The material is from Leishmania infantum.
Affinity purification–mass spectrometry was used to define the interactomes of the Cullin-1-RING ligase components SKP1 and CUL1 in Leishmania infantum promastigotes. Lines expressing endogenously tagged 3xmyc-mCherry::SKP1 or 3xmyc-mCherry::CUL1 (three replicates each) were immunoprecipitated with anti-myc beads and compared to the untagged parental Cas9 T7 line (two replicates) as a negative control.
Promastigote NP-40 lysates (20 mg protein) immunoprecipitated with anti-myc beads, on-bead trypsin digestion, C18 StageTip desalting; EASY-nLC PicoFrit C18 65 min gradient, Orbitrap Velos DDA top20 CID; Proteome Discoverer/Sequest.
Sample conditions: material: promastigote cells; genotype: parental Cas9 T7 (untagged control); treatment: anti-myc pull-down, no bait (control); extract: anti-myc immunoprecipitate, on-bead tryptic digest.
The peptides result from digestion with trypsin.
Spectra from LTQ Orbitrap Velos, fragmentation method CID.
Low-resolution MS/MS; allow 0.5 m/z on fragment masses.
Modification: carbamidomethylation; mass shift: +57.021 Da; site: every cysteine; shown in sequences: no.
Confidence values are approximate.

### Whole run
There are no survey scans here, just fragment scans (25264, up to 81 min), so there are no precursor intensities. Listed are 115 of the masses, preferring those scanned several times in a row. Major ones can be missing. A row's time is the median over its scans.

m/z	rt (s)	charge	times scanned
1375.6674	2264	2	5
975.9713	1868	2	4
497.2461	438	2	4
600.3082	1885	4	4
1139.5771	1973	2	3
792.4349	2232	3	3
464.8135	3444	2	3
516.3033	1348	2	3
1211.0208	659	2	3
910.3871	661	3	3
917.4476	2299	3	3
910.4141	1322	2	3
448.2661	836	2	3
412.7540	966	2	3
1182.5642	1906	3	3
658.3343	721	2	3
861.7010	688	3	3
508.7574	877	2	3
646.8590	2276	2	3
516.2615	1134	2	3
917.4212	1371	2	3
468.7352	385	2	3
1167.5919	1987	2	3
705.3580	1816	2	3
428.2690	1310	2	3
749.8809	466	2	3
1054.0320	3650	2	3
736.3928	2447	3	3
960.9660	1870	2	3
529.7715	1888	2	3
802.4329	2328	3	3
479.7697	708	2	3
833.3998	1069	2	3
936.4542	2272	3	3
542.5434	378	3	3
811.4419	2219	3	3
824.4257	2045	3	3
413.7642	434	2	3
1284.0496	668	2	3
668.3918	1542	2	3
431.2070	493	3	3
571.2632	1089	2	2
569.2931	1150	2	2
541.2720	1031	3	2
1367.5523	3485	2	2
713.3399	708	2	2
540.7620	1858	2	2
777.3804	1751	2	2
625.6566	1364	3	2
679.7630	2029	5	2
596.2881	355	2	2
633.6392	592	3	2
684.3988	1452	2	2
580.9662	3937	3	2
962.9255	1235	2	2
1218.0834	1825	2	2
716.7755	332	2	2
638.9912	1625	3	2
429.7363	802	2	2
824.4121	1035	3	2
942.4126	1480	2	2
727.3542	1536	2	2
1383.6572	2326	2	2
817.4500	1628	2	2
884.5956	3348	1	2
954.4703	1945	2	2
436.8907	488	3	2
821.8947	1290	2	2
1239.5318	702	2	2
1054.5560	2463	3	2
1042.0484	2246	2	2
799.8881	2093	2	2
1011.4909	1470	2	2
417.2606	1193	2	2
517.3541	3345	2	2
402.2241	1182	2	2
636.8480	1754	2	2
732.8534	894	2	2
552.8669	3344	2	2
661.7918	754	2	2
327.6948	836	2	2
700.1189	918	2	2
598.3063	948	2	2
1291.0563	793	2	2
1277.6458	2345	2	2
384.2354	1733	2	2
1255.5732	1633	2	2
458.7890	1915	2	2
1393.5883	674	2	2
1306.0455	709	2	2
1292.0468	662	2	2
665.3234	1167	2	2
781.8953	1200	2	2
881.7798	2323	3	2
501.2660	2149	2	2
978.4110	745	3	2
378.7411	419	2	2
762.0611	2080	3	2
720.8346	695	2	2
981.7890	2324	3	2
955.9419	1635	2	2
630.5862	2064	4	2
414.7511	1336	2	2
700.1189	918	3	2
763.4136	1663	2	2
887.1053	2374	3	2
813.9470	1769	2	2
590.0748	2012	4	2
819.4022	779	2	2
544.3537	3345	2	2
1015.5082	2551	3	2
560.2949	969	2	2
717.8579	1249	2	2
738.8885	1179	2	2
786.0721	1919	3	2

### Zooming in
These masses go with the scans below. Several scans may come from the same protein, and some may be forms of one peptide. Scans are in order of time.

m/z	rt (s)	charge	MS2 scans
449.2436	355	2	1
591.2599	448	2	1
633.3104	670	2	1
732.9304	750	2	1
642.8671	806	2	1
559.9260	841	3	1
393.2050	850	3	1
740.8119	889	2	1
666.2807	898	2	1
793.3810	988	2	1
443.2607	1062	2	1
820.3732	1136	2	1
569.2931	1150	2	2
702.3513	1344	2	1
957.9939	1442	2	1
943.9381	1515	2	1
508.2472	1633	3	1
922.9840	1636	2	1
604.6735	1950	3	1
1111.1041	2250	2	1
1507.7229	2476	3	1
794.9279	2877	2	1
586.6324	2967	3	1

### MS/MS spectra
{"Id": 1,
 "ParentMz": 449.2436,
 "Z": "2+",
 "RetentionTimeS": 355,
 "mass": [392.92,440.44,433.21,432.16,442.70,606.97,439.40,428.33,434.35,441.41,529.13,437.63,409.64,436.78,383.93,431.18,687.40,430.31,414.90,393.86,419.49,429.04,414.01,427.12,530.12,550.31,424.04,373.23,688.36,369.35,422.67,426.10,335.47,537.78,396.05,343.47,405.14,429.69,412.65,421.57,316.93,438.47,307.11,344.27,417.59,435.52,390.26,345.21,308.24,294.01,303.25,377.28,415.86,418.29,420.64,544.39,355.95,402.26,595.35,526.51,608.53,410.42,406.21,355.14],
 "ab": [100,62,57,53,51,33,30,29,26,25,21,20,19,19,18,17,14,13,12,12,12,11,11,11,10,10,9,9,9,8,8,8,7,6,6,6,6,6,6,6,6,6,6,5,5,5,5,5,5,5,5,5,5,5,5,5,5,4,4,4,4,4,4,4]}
First choice: IPGTPEQR
How sure: strong, 90%
Peak identities: y2 303.25, y7++ 392.92, y3 432.16, parent-H2O++ 440.44, y4 529.13, y4 isotope 530.12, b6 595.35, y6 687.40

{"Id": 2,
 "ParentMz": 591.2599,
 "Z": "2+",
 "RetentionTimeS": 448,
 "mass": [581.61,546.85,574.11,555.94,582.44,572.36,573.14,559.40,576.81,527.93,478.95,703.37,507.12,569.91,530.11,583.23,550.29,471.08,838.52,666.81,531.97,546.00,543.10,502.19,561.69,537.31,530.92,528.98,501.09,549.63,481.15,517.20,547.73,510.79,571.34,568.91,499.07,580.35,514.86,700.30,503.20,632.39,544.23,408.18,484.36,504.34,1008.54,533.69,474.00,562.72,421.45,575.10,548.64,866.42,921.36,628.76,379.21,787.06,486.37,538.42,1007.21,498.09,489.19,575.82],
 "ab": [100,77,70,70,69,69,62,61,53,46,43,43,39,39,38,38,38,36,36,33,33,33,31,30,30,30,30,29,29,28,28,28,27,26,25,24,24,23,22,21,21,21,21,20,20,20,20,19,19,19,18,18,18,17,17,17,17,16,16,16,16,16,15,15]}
First choice: DEAYAEEQAR
How sure: strong, 90%
Peak identities: b5 550.29, y5 632.39, y6 703.37, y7 866.42

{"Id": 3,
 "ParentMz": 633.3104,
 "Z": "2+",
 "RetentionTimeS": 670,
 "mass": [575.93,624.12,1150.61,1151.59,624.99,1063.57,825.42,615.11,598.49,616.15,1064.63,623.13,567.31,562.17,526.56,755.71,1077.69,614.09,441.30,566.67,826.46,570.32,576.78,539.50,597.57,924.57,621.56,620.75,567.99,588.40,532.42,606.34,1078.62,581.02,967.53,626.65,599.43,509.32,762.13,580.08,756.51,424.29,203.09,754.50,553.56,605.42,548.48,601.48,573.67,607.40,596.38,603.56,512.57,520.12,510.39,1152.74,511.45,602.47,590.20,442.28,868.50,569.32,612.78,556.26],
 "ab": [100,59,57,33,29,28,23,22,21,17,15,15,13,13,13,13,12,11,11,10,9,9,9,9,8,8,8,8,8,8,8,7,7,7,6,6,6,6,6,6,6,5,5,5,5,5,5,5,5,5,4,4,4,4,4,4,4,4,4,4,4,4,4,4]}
First choice: AAAQVPHTDTASP
How sure: very strong, 99%
Peak identities: y2 203.09, b5-NH3 424.29, b5 441.30, b5 isotope 442.28, y11++ 562.17, b12++ 575.93, parent-H2O++ 624.12, y8 825.42, y8 isotope 826.46, y9 924.57, b11 1063.57, b11 isotope 1064.63, b12 1150.61, b12 isotope 1151.59

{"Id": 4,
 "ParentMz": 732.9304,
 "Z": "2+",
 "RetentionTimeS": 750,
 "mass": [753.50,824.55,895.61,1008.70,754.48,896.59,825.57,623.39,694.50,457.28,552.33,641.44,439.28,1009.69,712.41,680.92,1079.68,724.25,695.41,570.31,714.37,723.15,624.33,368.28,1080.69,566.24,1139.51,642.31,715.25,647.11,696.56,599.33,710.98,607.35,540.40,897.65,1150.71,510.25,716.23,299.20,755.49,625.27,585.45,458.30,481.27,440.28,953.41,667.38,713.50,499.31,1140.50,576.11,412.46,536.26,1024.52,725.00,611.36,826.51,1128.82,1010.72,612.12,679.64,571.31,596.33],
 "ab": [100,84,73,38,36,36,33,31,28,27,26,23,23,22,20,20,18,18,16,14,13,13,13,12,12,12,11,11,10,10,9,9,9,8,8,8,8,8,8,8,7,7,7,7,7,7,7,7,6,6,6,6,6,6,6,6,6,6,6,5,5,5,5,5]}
First choice: TAAAAALAAPAKPAAAK
How sure: very strong, 99%
Peak identities: b5-H2O 368.28, b6-H2O or y5-H2O 439.28, b6 or y5 457.28, y12++ 540.40, b7-H2O 552.33, b7 570.31, b7 isotope 571.31, y13++ 576.11, y6 585.45, y14++ 611.36, b8-H2O 623.39, b8-H2O isotope 624.33, b8 641.44, b8 isotope 642.31, y15++ 647.11, b9-H2O 694.50, b9-H2O isotope 695.41, b9 712.41, b9 isotope 713.50, parent-H2O++ 724.25, y8 753.50, y8 isotope 754.48, y9 824.55, y9 isotope 825.57, y10 895.61, y10 isotope 896.59, y11 1008.70, y11 isotope 1009.69, y12 1079.68, y12 isotope 1080.69, y13 1150.71

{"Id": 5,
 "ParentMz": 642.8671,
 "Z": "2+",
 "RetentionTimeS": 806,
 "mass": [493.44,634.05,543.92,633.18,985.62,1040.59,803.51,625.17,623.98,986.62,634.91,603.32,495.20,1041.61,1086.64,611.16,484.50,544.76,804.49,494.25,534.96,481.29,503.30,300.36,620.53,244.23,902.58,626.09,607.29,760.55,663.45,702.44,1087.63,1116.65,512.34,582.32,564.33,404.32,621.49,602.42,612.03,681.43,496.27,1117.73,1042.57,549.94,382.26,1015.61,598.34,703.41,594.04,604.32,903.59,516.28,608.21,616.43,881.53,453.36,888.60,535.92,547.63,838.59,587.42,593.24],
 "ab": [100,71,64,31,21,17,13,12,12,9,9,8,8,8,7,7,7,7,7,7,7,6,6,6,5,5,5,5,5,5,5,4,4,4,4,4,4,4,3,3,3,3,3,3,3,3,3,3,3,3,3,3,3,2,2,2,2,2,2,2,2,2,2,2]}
First choice: VVTPQGTVVQTR
How sure: very strong, 98%
Peak identities: b3 300.36, y3 404.32, y9++ 493.44, y4 503.30, y10++ 543.92, b6-H2O 564.33, b6 582.32, y5 602.42, parent-H2O++ 634.05, y7 760.55, b9 881.53, y8 888.60, y9 985.62, y9 isotope 986.62, y10 1086.64, y10 isotope 1087.63

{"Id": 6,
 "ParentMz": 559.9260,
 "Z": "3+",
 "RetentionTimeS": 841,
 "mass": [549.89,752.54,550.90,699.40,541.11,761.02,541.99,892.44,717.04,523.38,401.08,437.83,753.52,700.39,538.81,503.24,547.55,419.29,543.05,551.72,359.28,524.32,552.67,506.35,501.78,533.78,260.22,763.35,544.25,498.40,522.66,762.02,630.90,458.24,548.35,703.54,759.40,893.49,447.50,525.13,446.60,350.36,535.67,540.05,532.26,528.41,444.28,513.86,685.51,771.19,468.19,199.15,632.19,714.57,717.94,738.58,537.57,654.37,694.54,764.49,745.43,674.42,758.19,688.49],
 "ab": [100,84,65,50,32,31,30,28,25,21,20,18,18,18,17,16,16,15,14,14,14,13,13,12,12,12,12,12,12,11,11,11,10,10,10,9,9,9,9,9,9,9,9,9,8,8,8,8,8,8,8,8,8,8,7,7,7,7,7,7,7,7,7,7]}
First choice: not identified

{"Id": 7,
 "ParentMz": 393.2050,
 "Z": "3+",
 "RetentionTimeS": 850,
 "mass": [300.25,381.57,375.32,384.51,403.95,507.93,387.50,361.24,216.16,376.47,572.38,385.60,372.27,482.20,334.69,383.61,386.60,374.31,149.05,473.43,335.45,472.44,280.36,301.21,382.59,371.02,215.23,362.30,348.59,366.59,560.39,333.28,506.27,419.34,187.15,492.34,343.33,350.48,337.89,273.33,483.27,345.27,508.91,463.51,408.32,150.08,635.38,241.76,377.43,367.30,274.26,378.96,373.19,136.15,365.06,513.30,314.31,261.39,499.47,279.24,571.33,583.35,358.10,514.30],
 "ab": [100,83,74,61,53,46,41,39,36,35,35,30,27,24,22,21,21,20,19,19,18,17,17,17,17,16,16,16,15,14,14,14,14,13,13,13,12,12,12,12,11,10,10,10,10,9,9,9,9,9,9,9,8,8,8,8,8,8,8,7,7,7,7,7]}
First choice: YAHPNLTAYK
How sure: strong, 95%
Peak identities: imm. Y 136.15, b3 372.27, b3 isotope 373.19, y3 381.57, y3 isotope 382.59, parent-H2O+++ 387.50, y7++ 403.95, y8++ 472.44, y4 482.20, y4 isotope 483.27, y9++ 507.93, b5 583.35

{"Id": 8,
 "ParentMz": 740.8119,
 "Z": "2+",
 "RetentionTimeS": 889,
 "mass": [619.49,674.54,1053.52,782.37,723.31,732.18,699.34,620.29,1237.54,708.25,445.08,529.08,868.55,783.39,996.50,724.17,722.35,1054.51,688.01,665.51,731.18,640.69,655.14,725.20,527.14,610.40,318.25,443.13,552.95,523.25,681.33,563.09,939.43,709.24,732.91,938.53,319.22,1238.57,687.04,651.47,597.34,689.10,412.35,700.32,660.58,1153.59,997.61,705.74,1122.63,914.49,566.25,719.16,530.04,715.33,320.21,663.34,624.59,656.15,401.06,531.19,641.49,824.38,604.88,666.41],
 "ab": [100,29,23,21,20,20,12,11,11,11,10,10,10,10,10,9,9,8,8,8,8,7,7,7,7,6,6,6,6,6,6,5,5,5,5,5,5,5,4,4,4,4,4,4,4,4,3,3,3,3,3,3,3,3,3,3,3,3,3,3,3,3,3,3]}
First choice: DGAPSDGVPHAEDVD
How sure: very strong, 99%
Peak identities: y12++ 619.49, b14++ or y14-H2O++ 674.54, b8-H2O 681.33, b8 699.34, b8 isotope 700.32, parent-H2O++ 732.18, y7 782.37, y7 isotope 783.39, y9 938.53, y10 1053.52, y10 isotope 1054.51, y11-H2O 1122.63, y12 1237.54, y12 isotope 1238.57

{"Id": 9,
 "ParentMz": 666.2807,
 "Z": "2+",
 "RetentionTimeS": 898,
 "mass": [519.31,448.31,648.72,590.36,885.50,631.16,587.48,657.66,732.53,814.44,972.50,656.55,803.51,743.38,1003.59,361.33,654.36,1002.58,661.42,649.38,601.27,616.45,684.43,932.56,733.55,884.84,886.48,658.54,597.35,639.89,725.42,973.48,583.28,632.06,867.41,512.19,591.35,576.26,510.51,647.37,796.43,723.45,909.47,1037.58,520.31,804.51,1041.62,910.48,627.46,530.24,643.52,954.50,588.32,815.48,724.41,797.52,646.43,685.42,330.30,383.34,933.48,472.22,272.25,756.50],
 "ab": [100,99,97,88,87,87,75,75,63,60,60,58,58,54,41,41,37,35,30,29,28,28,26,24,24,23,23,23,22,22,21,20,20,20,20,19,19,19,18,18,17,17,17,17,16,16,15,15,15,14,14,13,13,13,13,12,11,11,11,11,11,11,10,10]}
First choice: YMQGEFGSCPR
How sure: moderate, 70%
Peak identities: y2 272.25, y4 519.31, y4 isotope 520.31, y5 576.26, parent-H2O++ 657.66, y6 723.45, y8 909.47, y9 1037.58

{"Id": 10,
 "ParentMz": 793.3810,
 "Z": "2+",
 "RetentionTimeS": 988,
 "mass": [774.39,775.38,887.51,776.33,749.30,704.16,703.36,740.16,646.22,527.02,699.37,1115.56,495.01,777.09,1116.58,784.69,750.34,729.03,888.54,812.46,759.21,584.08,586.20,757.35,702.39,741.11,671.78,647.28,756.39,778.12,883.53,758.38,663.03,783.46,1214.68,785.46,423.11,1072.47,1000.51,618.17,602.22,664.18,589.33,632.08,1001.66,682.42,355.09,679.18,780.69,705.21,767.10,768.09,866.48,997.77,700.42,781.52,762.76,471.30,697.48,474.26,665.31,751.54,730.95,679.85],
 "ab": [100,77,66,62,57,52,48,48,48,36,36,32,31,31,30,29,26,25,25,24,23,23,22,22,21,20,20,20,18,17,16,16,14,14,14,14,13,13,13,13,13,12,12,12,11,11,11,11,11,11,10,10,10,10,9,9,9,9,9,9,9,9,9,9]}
First choice: NEQVDIIANDQGNR
How sure: very strong, 99%
Peak identities: b3-NH3 355.09, b4 471.30, y4 474.26, b5 586.20, y5 589.33, b6-NH3 682.42, b6 699.37, b6 isotope 700.42, y6 703.36, y7-H2O 756.39, y7-NH3 757.35, y7 774.39, parent-H2O++ 784.69, b7 812.46, b8-NH3 866.48, b8 883.53, y8 887.51, y8 isotope 888.54, y9 1000.51, y10 1115.56, y11 1214.68

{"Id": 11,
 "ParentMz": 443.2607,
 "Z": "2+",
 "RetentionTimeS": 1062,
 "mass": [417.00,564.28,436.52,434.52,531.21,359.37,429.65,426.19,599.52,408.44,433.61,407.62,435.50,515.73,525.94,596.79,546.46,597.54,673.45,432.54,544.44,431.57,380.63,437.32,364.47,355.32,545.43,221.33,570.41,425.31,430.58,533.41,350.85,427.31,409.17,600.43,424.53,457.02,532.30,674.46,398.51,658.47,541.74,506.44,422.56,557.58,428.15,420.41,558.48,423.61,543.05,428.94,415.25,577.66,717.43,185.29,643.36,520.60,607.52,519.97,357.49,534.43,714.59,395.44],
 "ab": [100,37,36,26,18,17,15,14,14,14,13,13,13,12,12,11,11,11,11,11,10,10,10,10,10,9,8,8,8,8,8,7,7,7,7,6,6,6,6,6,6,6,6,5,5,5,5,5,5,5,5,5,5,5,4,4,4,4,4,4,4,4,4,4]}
First choice: no reliable match

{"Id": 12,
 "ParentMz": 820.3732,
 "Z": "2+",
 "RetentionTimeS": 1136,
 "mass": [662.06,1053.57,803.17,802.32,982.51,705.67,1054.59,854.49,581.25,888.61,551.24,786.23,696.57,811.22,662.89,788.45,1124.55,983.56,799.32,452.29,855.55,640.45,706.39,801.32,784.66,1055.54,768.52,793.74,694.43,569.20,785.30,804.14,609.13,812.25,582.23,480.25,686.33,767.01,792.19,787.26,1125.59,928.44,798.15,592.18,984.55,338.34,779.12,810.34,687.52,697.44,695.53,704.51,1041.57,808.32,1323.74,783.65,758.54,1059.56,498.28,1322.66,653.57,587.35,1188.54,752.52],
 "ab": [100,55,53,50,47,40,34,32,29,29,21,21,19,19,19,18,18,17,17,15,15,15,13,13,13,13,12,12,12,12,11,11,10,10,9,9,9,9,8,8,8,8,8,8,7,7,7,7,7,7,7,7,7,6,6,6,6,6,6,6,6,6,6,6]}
First choice: ETSPTAAQCIENYR
How sure: very strong, 99%
Peak identities: y2 338.34, y3 452.29, b5-H2O 498.28, y4 581.25, y4 isotope 582.23, b6 587.35, b7-H2O 640.45, y11++ 662.06, y5 694.43, y5 isotope 695.53, y12-H2O++ 696.57, y12++ 705.67, y6 854.49, y6 isotope 855.55, b9-H2O 928.44, y7 982.51, y7 isotope 983.56, b10-H2O 1041.57, y8 1053.57, y8 isotope 1054.59, b10 1059.56, y9 1124.55, y9 isotope 1125.59, b11 1188.54, y11 1322.66, y11 isotope 1323.74

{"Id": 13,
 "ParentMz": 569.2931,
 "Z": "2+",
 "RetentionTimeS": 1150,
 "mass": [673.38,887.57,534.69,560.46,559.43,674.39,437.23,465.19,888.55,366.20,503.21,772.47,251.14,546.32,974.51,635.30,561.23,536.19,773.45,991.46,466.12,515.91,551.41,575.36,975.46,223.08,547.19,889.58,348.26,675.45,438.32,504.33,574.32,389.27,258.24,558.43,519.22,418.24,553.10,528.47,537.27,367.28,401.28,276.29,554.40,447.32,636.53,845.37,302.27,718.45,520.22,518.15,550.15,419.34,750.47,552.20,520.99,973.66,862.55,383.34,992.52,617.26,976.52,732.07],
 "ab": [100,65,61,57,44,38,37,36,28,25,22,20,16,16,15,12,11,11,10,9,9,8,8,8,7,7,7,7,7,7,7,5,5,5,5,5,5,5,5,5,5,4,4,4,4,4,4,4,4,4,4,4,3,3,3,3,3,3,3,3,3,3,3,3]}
First choice: YSDVVANLEK
How sure: very strong, 99%
Peak identities: a2 223.08, b2 251.14, y2-H2O 258.24, y2 276.29, b3-H2O 348.26, b3 366.20, b3 isotope 367.28, y3 389.27, a4 437.23, b4-H2O 447.32, b4 465.19, b4 isotope 466.12, y4 503.21, y4 isotope 504.33, b5-H2O 546.32, b5-H2O isotope 547.19, parent-H2O++ 560.46, y5 574.32, b6-H2O 617.26, b6 635.30, y6 673.38, y6 isotope 674.39, y7 772.47, y7 isotope 773.45, b8-NH3 845.37, b8 862.55, y8 887.57, y8 isotope 888.55, y9 974.51, y9 isotope 975.46, b9 991.46, b9 isotope 992.52

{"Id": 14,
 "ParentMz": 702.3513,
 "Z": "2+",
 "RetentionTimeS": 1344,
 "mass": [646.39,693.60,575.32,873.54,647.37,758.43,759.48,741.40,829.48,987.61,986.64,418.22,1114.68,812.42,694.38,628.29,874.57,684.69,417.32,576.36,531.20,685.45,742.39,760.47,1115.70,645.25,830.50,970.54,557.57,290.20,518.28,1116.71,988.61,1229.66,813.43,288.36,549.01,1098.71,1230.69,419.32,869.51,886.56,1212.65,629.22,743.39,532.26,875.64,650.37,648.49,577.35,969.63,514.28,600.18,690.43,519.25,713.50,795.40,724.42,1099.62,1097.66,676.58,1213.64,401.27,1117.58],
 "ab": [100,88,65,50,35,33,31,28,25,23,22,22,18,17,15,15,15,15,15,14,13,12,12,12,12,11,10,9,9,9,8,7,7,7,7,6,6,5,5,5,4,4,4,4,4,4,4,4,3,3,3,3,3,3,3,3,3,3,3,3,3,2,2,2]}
First choice: CEQLNIAGTEIR
How sure: very strong, 99%
Peak identities: y2 288.36, b2 290.20, b3-NH3 401.27, y3 417.32, b3 418.22, b3 isotope 419.32, b4-NH3 514.28, y4 518.28, y4 isotope 519.25, b4 531.20, b4 isotope 532.26, y5 575.32, y5 isotope 576.36, b5-NH3 628.29, b5-NH3 isotope 629.22, b5 645.25, y6 646.39, y6 isotope 647.37, parent-H2O++ 693.60, b6-NH3 741.40, b6-NH3 isotope 742.39, b6 758.43, y7 759.48, y7 isotope 760.47, b7-NH3 812.42, b7-NH3 isotope 813.43, b7 829.48, b7 isotope 830.50, b8-NH3 869.51, y8 873.54, y8 isotope 874.57, b8 886.56, b9-NH3 970.54, y9 986.64, b9 987.61, b9 isotope 988.61, y10-NH3 1097.66, y10 1114.68, y10 isotope 1115.70, b11-NH3 1212.65, b11-NH3 isotope 1213.64, b11 1229.66, b11 isotope 1230.69

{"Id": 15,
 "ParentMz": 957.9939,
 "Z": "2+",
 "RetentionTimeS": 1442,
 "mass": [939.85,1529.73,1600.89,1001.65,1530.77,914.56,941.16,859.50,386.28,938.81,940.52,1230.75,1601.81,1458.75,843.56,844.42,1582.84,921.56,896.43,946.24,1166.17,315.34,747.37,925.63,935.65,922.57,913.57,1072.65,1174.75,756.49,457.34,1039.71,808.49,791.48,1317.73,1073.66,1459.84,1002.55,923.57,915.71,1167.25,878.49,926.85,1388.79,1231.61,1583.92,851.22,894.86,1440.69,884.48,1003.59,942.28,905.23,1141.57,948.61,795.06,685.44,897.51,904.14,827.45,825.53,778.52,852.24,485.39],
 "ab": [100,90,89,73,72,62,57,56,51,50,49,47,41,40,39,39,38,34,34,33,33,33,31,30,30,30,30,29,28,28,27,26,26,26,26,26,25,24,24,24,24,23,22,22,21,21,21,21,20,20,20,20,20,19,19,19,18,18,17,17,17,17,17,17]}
First choice: DVAAAVASGTASSAAEVAAPAK
How sure: very strong, 99%
Peak identities: y3 315.34, y4 386.28, y5 457.34, b8 or y7 685.44, y8 756.49, b10-H2O 825.53, y9 827.45, b10 843.56, y20++ 851.22, y10 or b11 914.56, y11 1001.65, y11 isotope 1002.55, y12 1072.65, b14-H2O 1141.57, y14 1230.75, y14 isotope 1231.61, y15 1317.73, y16 1388.79, b17 1458.75, b17 isotope 1459.84, b18 1529.73, b18 isotope 1530.77, b19-H2O 1582.84, b19-H2O isotope 1583.92, b19 1600.89, b19 isotope 1601.81

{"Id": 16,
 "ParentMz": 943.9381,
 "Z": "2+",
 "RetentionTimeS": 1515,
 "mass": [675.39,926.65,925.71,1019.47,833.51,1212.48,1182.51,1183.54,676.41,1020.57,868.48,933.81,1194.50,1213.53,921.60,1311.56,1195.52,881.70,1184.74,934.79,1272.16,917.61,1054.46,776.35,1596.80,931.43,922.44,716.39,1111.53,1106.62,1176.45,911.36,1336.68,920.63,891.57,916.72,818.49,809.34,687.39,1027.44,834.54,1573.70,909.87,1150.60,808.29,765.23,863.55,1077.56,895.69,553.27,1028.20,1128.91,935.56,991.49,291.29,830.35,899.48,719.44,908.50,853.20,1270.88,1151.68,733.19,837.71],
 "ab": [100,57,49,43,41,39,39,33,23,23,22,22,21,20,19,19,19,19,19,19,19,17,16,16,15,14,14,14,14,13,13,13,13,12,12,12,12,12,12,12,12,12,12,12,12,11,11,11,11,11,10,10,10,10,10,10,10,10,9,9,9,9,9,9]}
First choice: EIADFEYADGTPSSISGK
How sure: strong, 90%
Peak identities: y3 291.29, y7 675.39, y7 isotope 676.41, b6-H2O 687.39, y8 776.35, y9 833.51, y9 isotope 834.54, b7 868.48, a8 911.36, y10-NH3 931.43, y11 1019.47, y11 isotope 1020.57, b9 1054.46, b10 1111.53, y12 1182.51, y12 isotope 1183.54, b11-H2O 1194.50, b11-H2O isotope 1195.52, b11 1212.48, b11 isotope 1213.53, y13 1311.56, y15 1573.70, b15 1596.80

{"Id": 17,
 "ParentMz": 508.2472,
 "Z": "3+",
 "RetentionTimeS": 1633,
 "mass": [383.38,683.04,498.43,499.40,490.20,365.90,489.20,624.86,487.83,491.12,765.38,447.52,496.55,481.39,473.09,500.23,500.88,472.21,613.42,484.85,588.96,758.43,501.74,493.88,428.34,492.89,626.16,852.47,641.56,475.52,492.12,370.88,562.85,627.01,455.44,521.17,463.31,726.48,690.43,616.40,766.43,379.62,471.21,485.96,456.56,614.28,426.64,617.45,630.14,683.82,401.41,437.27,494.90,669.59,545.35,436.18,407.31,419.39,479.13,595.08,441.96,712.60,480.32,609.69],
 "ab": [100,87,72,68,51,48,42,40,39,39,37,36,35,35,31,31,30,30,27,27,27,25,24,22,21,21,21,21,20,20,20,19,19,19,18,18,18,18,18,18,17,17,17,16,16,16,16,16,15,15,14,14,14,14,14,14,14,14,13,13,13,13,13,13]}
First choice: ASIVHSYPFCWR
How sure: very strong, 99%
Peak identities: y5++ 383.38, b8++ 428.34, y3 521.17, y10++ 683.04, y11++ 726.48, b7 758.43, y5 765.38, y5 isotope 766.43

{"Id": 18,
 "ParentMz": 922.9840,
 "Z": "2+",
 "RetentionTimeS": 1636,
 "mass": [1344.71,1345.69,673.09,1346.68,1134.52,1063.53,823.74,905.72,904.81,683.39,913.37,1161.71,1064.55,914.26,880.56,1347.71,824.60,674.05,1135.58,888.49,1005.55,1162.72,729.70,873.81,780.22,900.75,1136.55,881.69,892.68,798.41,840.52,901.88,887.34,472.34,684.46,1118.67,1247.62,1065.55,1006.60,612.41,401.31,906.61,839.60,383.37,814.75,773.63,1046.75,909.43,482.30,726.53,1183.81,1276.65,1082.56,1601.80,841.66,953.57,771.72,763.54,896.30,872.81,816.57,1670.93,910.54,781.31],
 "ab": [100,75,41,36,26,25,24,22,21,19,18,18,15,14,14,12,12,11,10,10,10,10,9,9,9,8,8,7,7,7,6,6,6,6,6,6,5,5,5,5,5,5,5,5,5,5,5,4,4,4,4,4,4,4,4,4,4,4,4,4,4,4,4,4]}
First choice: ELANAYTELNNPIVQR
How sure: very strong, 99%
Peak identities: b5-NH3 482.30, y5 612.41, y6 726.53, b7 763.54, y7 840.52, y7 isotope 841.66, y8 953.57, b9 1005.55, b9 isotope 1006.60, y9 1082.56, y10 1183.81, y11 1346.68, y11 isotope 1347.71, b15 1670.93

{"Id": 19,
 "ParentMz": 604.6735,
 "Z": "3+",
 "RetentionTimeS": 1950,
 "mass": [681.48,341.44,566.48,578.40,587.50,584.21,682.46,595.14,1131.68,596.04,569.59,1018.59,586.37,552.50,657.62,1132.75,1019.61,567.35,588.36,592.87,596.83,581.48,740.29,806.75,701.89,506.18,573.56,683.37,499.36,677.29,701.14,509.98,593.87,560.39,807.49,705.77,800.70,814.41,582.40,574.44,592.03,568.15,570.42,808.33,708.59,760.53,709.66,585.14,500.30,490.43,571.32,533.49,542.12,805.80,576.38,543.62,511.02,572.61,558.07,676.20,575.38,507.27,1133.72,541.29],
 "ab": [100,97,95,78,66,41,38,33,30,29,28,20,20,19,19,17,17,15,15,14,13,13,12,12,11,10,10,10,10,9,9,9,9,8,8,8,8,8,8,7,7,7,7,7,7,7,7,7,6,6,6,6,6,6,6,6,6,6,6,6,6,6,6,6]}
First choice: ALNSLVAYEGIPPNVVR
How sure: strong, 90%
Peak identities: y6++ 341.44, b5 499.36, b10++ 509.98, b11++ or y5-H2O 566.48, y10++ 572.61, b6-NH3 581.48, y5 584.21, y5 isotope 585.14, y12++ 657.62, y6 681.48, y6 isotope 682.46, b10 1018.59, b10 isotope 1019.61, b11 1131.68, b11 isotope 1132.75

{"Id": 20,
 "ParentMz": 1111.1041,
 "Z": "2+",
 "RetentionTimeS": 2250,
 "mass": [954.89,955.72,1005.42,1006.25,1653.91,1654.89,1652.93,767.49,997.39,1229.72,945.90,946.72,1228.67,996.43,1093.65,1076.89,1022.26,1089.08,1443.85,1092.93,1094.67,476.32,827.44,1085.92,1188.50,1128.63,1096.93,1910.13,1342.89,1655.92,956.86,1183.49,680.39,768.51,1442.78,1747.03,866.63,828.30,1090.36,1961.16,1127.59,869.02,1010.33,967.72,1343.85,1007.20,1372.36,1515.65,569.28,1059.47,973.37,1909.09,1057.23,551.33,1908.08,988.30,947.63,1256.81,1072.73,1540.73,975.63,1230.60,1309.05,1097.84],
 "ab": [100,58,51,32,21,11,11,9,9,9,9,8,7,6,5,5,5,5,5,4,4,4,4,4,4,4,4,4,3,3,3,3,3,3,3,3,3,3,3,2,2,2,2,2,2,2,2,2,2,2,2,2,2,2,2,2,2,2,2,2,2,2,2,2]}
First choice: DLVPAALSVEVVAHTGVDGLMK
How sure: weak, 45%
Next best: AVDGILDVCKGRPESALHKR, very weak, 5%
Different peptides fit this precursor.
Peak identities (top candidate): b7 680.39, b8 767.49, b8 isotope 768.51, b9 866.63, a10 967.72, y20++ 997.39, y11 1127.59

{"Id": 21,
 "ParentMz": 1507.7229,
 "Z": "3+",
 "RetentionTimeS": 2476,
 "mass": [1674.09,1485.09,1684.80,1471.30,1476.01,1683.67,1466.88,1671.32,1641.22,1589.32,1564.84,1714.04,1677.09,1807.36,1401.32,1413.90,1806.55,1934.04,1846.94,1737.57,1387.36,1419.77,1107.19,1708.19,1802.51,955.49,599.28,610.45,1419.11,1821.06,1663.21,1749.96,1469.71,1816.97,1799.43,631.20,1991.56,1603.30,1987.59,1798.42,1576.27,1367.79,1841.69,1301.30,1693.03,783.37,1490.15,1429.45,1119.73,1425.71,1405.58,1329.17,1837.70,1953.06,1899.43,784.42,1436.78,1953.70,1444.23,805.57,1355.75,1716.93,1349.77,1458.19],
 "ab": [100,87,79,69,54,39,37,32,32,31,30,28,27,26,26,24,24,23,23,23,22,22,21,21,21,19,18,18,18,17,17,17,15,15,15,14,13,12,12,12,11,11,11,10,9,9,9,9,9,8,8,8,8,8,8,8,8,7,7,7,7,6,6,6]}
First choice: none found

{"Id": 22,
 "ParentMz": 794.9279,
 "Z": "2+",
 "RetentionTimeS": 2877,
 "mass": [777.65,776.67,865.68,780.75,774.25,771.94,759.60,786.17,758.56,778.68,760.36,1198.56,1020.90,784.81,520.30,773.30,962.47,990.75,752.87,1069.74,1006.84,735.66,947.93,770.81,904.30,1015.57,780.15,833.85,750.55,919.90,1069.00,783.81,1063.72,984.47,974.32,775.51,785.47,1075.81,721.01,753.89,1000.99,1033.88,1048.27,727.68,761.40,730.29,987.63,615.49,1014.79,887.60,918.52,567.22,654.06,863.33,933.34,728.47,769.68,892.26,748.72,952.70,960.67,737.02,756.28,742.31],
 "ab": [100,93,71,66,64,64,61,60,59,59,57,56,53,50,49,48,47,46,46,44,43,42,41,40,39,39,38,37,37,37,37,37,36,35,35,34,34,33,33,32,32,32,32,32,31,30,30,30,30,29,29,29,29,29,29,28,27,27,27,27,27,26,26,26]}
First choice: DTIAILESLLEESR
How sure: strong, 90%
Peak identities: y4 520.30, b7 756.28, parent-H2O++ 786.17, y8 962.47, b10 1069.74, y9 1075.81, b11 1198.56

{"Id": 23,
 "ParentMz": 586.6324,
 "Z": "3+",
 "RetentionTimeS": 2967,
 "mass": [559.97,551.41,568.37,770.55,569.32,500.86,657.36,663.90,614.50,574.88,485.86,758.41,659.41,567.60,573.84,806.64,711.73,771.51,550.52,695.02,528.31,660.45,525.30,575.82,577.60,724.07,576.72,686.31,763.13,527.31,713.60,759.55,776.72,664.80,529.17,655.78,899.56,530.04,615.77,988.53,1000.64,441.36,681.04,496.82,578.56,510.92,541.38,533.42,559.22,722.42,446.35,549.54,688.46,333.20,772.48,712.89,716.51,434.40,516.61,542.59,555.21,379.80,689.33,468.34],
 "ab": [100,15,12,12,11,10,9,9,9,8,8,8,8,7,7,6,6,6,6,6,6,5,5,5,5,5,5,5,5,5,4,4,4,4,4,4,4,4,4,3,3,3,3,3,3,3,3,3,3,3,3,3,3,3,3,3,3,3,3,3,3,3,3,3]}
First choice: SQVCALVTELESFFK
How sure: very strong, 99%
Peak identities: y8++ 500.86, b10++ 551.41, y5 657.36, y12++ 722.42, b7 758.41, b7 isotope 759.55, y6 770.55, y6 isotope 771.51, y7 899.56, b9 988.53

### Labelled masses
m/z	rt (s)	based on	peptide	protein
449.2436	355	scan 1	IPGTPEQR	Hypothetical_protein_-_conserved (A0A6L0WQQ4)
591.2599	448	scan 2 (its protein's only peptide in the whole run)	DEAYAEEQAR	Cilia- and flagella-associated protein 45 (A0A6L0WKN5) (rests on one peptide)
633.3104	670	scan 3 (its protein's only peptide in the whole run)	AAAQVPHTDTASP	Hypothetical_protein_-_conserved (A0A6L0XT82) (rests on one peptide)
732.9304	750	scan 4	TAAAAALAAPAKPAAAK	Dihydrolipoamide acetyltransferase component of pyruvate dehydrogenase complex (A0A6L0XS81)
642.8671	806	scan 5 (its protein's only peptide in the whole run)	VVTPQGTVVQTR	D-lactate dehydrogenase (cytochrome) (A4I481) (rests on one peptide)
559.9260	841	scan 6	unlabelled	-
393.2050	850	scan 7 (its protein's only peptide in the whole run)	YAHPNLTAYK	Short_chain_dehydrogenase_-_putative (A0A6L0XRI3) (rests on one peptide)
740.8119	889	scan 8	DGAPSDGVPHAEDVD	Heat shock 70 kDa protein (A0A6L0XHB0)
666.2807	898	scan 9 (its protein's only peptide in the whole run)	YMQGEFGSCPR (uncertain)	Casein kinase II subunit beta (A0A6L0XSY2), if the peptide is right (rests on one peptide)
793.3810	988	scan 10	NEQVDIIANDQGNR	Heat shock 70 kDa protein (A0A6L0XHB0)
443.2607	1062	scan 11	unlabelled	-
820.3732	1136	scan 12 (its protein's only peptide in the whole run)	ETSPTAAQCIENYR	Thiol-dependent_reductase_1 (A0A6L0XP76) (rests on one peptide)
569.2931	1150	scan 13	YSDVVANLEK	60S_ribosomal_protein_L13a_-_putative (A0A6L0XZU4)
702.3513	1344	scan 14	CEQLNIAGTEIR	60S_ribosomal_protein_L13a_-_putative (A0A6L0XZU4)
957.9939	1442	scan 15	DVAAAVASGTASSAAEVAAPAK	Dihydrolipoamide acetyltransferase component of pyruvate dehydrogenase complex (A0A6L0XS81)
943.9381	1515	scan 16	EIADFEYADGTPSSISGK	Hypothetical_protein_-_conserved (A0A6L0WQQ4)
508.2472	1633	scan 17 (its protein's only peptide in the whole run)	ASIVHSYPFCWR	isoleucine--tRNA ligase (A0A6L0XU94) (rests on one peptide)
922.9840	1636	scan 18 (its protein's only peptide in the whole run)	ELANAYTELNNPIVQR	Lysine--tRNA ligase (A0A6L0X1S6) (rests on one peptide)
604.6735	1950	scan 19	ALNSLVAYEGIPPNVVR	60S_ribosomal_protein_L13a_-_putative (A0A6L0XZU4)
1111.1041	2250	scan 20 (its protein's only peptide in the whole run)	DLVPAALSVEVVAHTGVDGLMK (only a guess)	Uncharacterized protein (A4I248), if the peptide is right (rests on one peptide)
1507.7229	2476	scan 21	unlabelled	-
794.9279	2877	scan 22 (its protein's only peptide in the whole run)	DTIAILESLLEESR	Phosphomannomutase (A0A6L0XRY5) (rests on one peptide)
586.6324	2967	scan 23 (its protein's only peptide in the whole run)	SQVCALVTELESFFK	Amidinotransferase_-_putative (A0A6L0XP93) (rests on one peptide)

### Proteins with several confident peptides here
- Scans 1 and 16: 2 peptides of Hypothetical_protein_-_conserved (LINF_130006300, A0A6L0WQQ4). These scans cover residues 18-35 and 69-76 of its 186 residues.
- Scans 4 and 15: 2 peptides of Dihydrolipoamide acetyltransferase component of pyruvate dehydrogenase complex (LINF_360034400, A0A6L0XS81). These scans cover residues 182-220 of its 463 residues.
- Scans 8 and 10: 2 peptides of Heat shock 70 kDa protein (LINF_260017400, A0A6L0XHB0). These scans cover residues 23-36 and 627-641 of its 641 residues.
- Scans 13, 14 and 19: 3 peptides of 60S_ribosomal_protein_L13a_-_putative (LINF_150007100, A0A6L0XZU4). These scans cover residues 56-67, 116-132 and 168-177 of its 222 residues.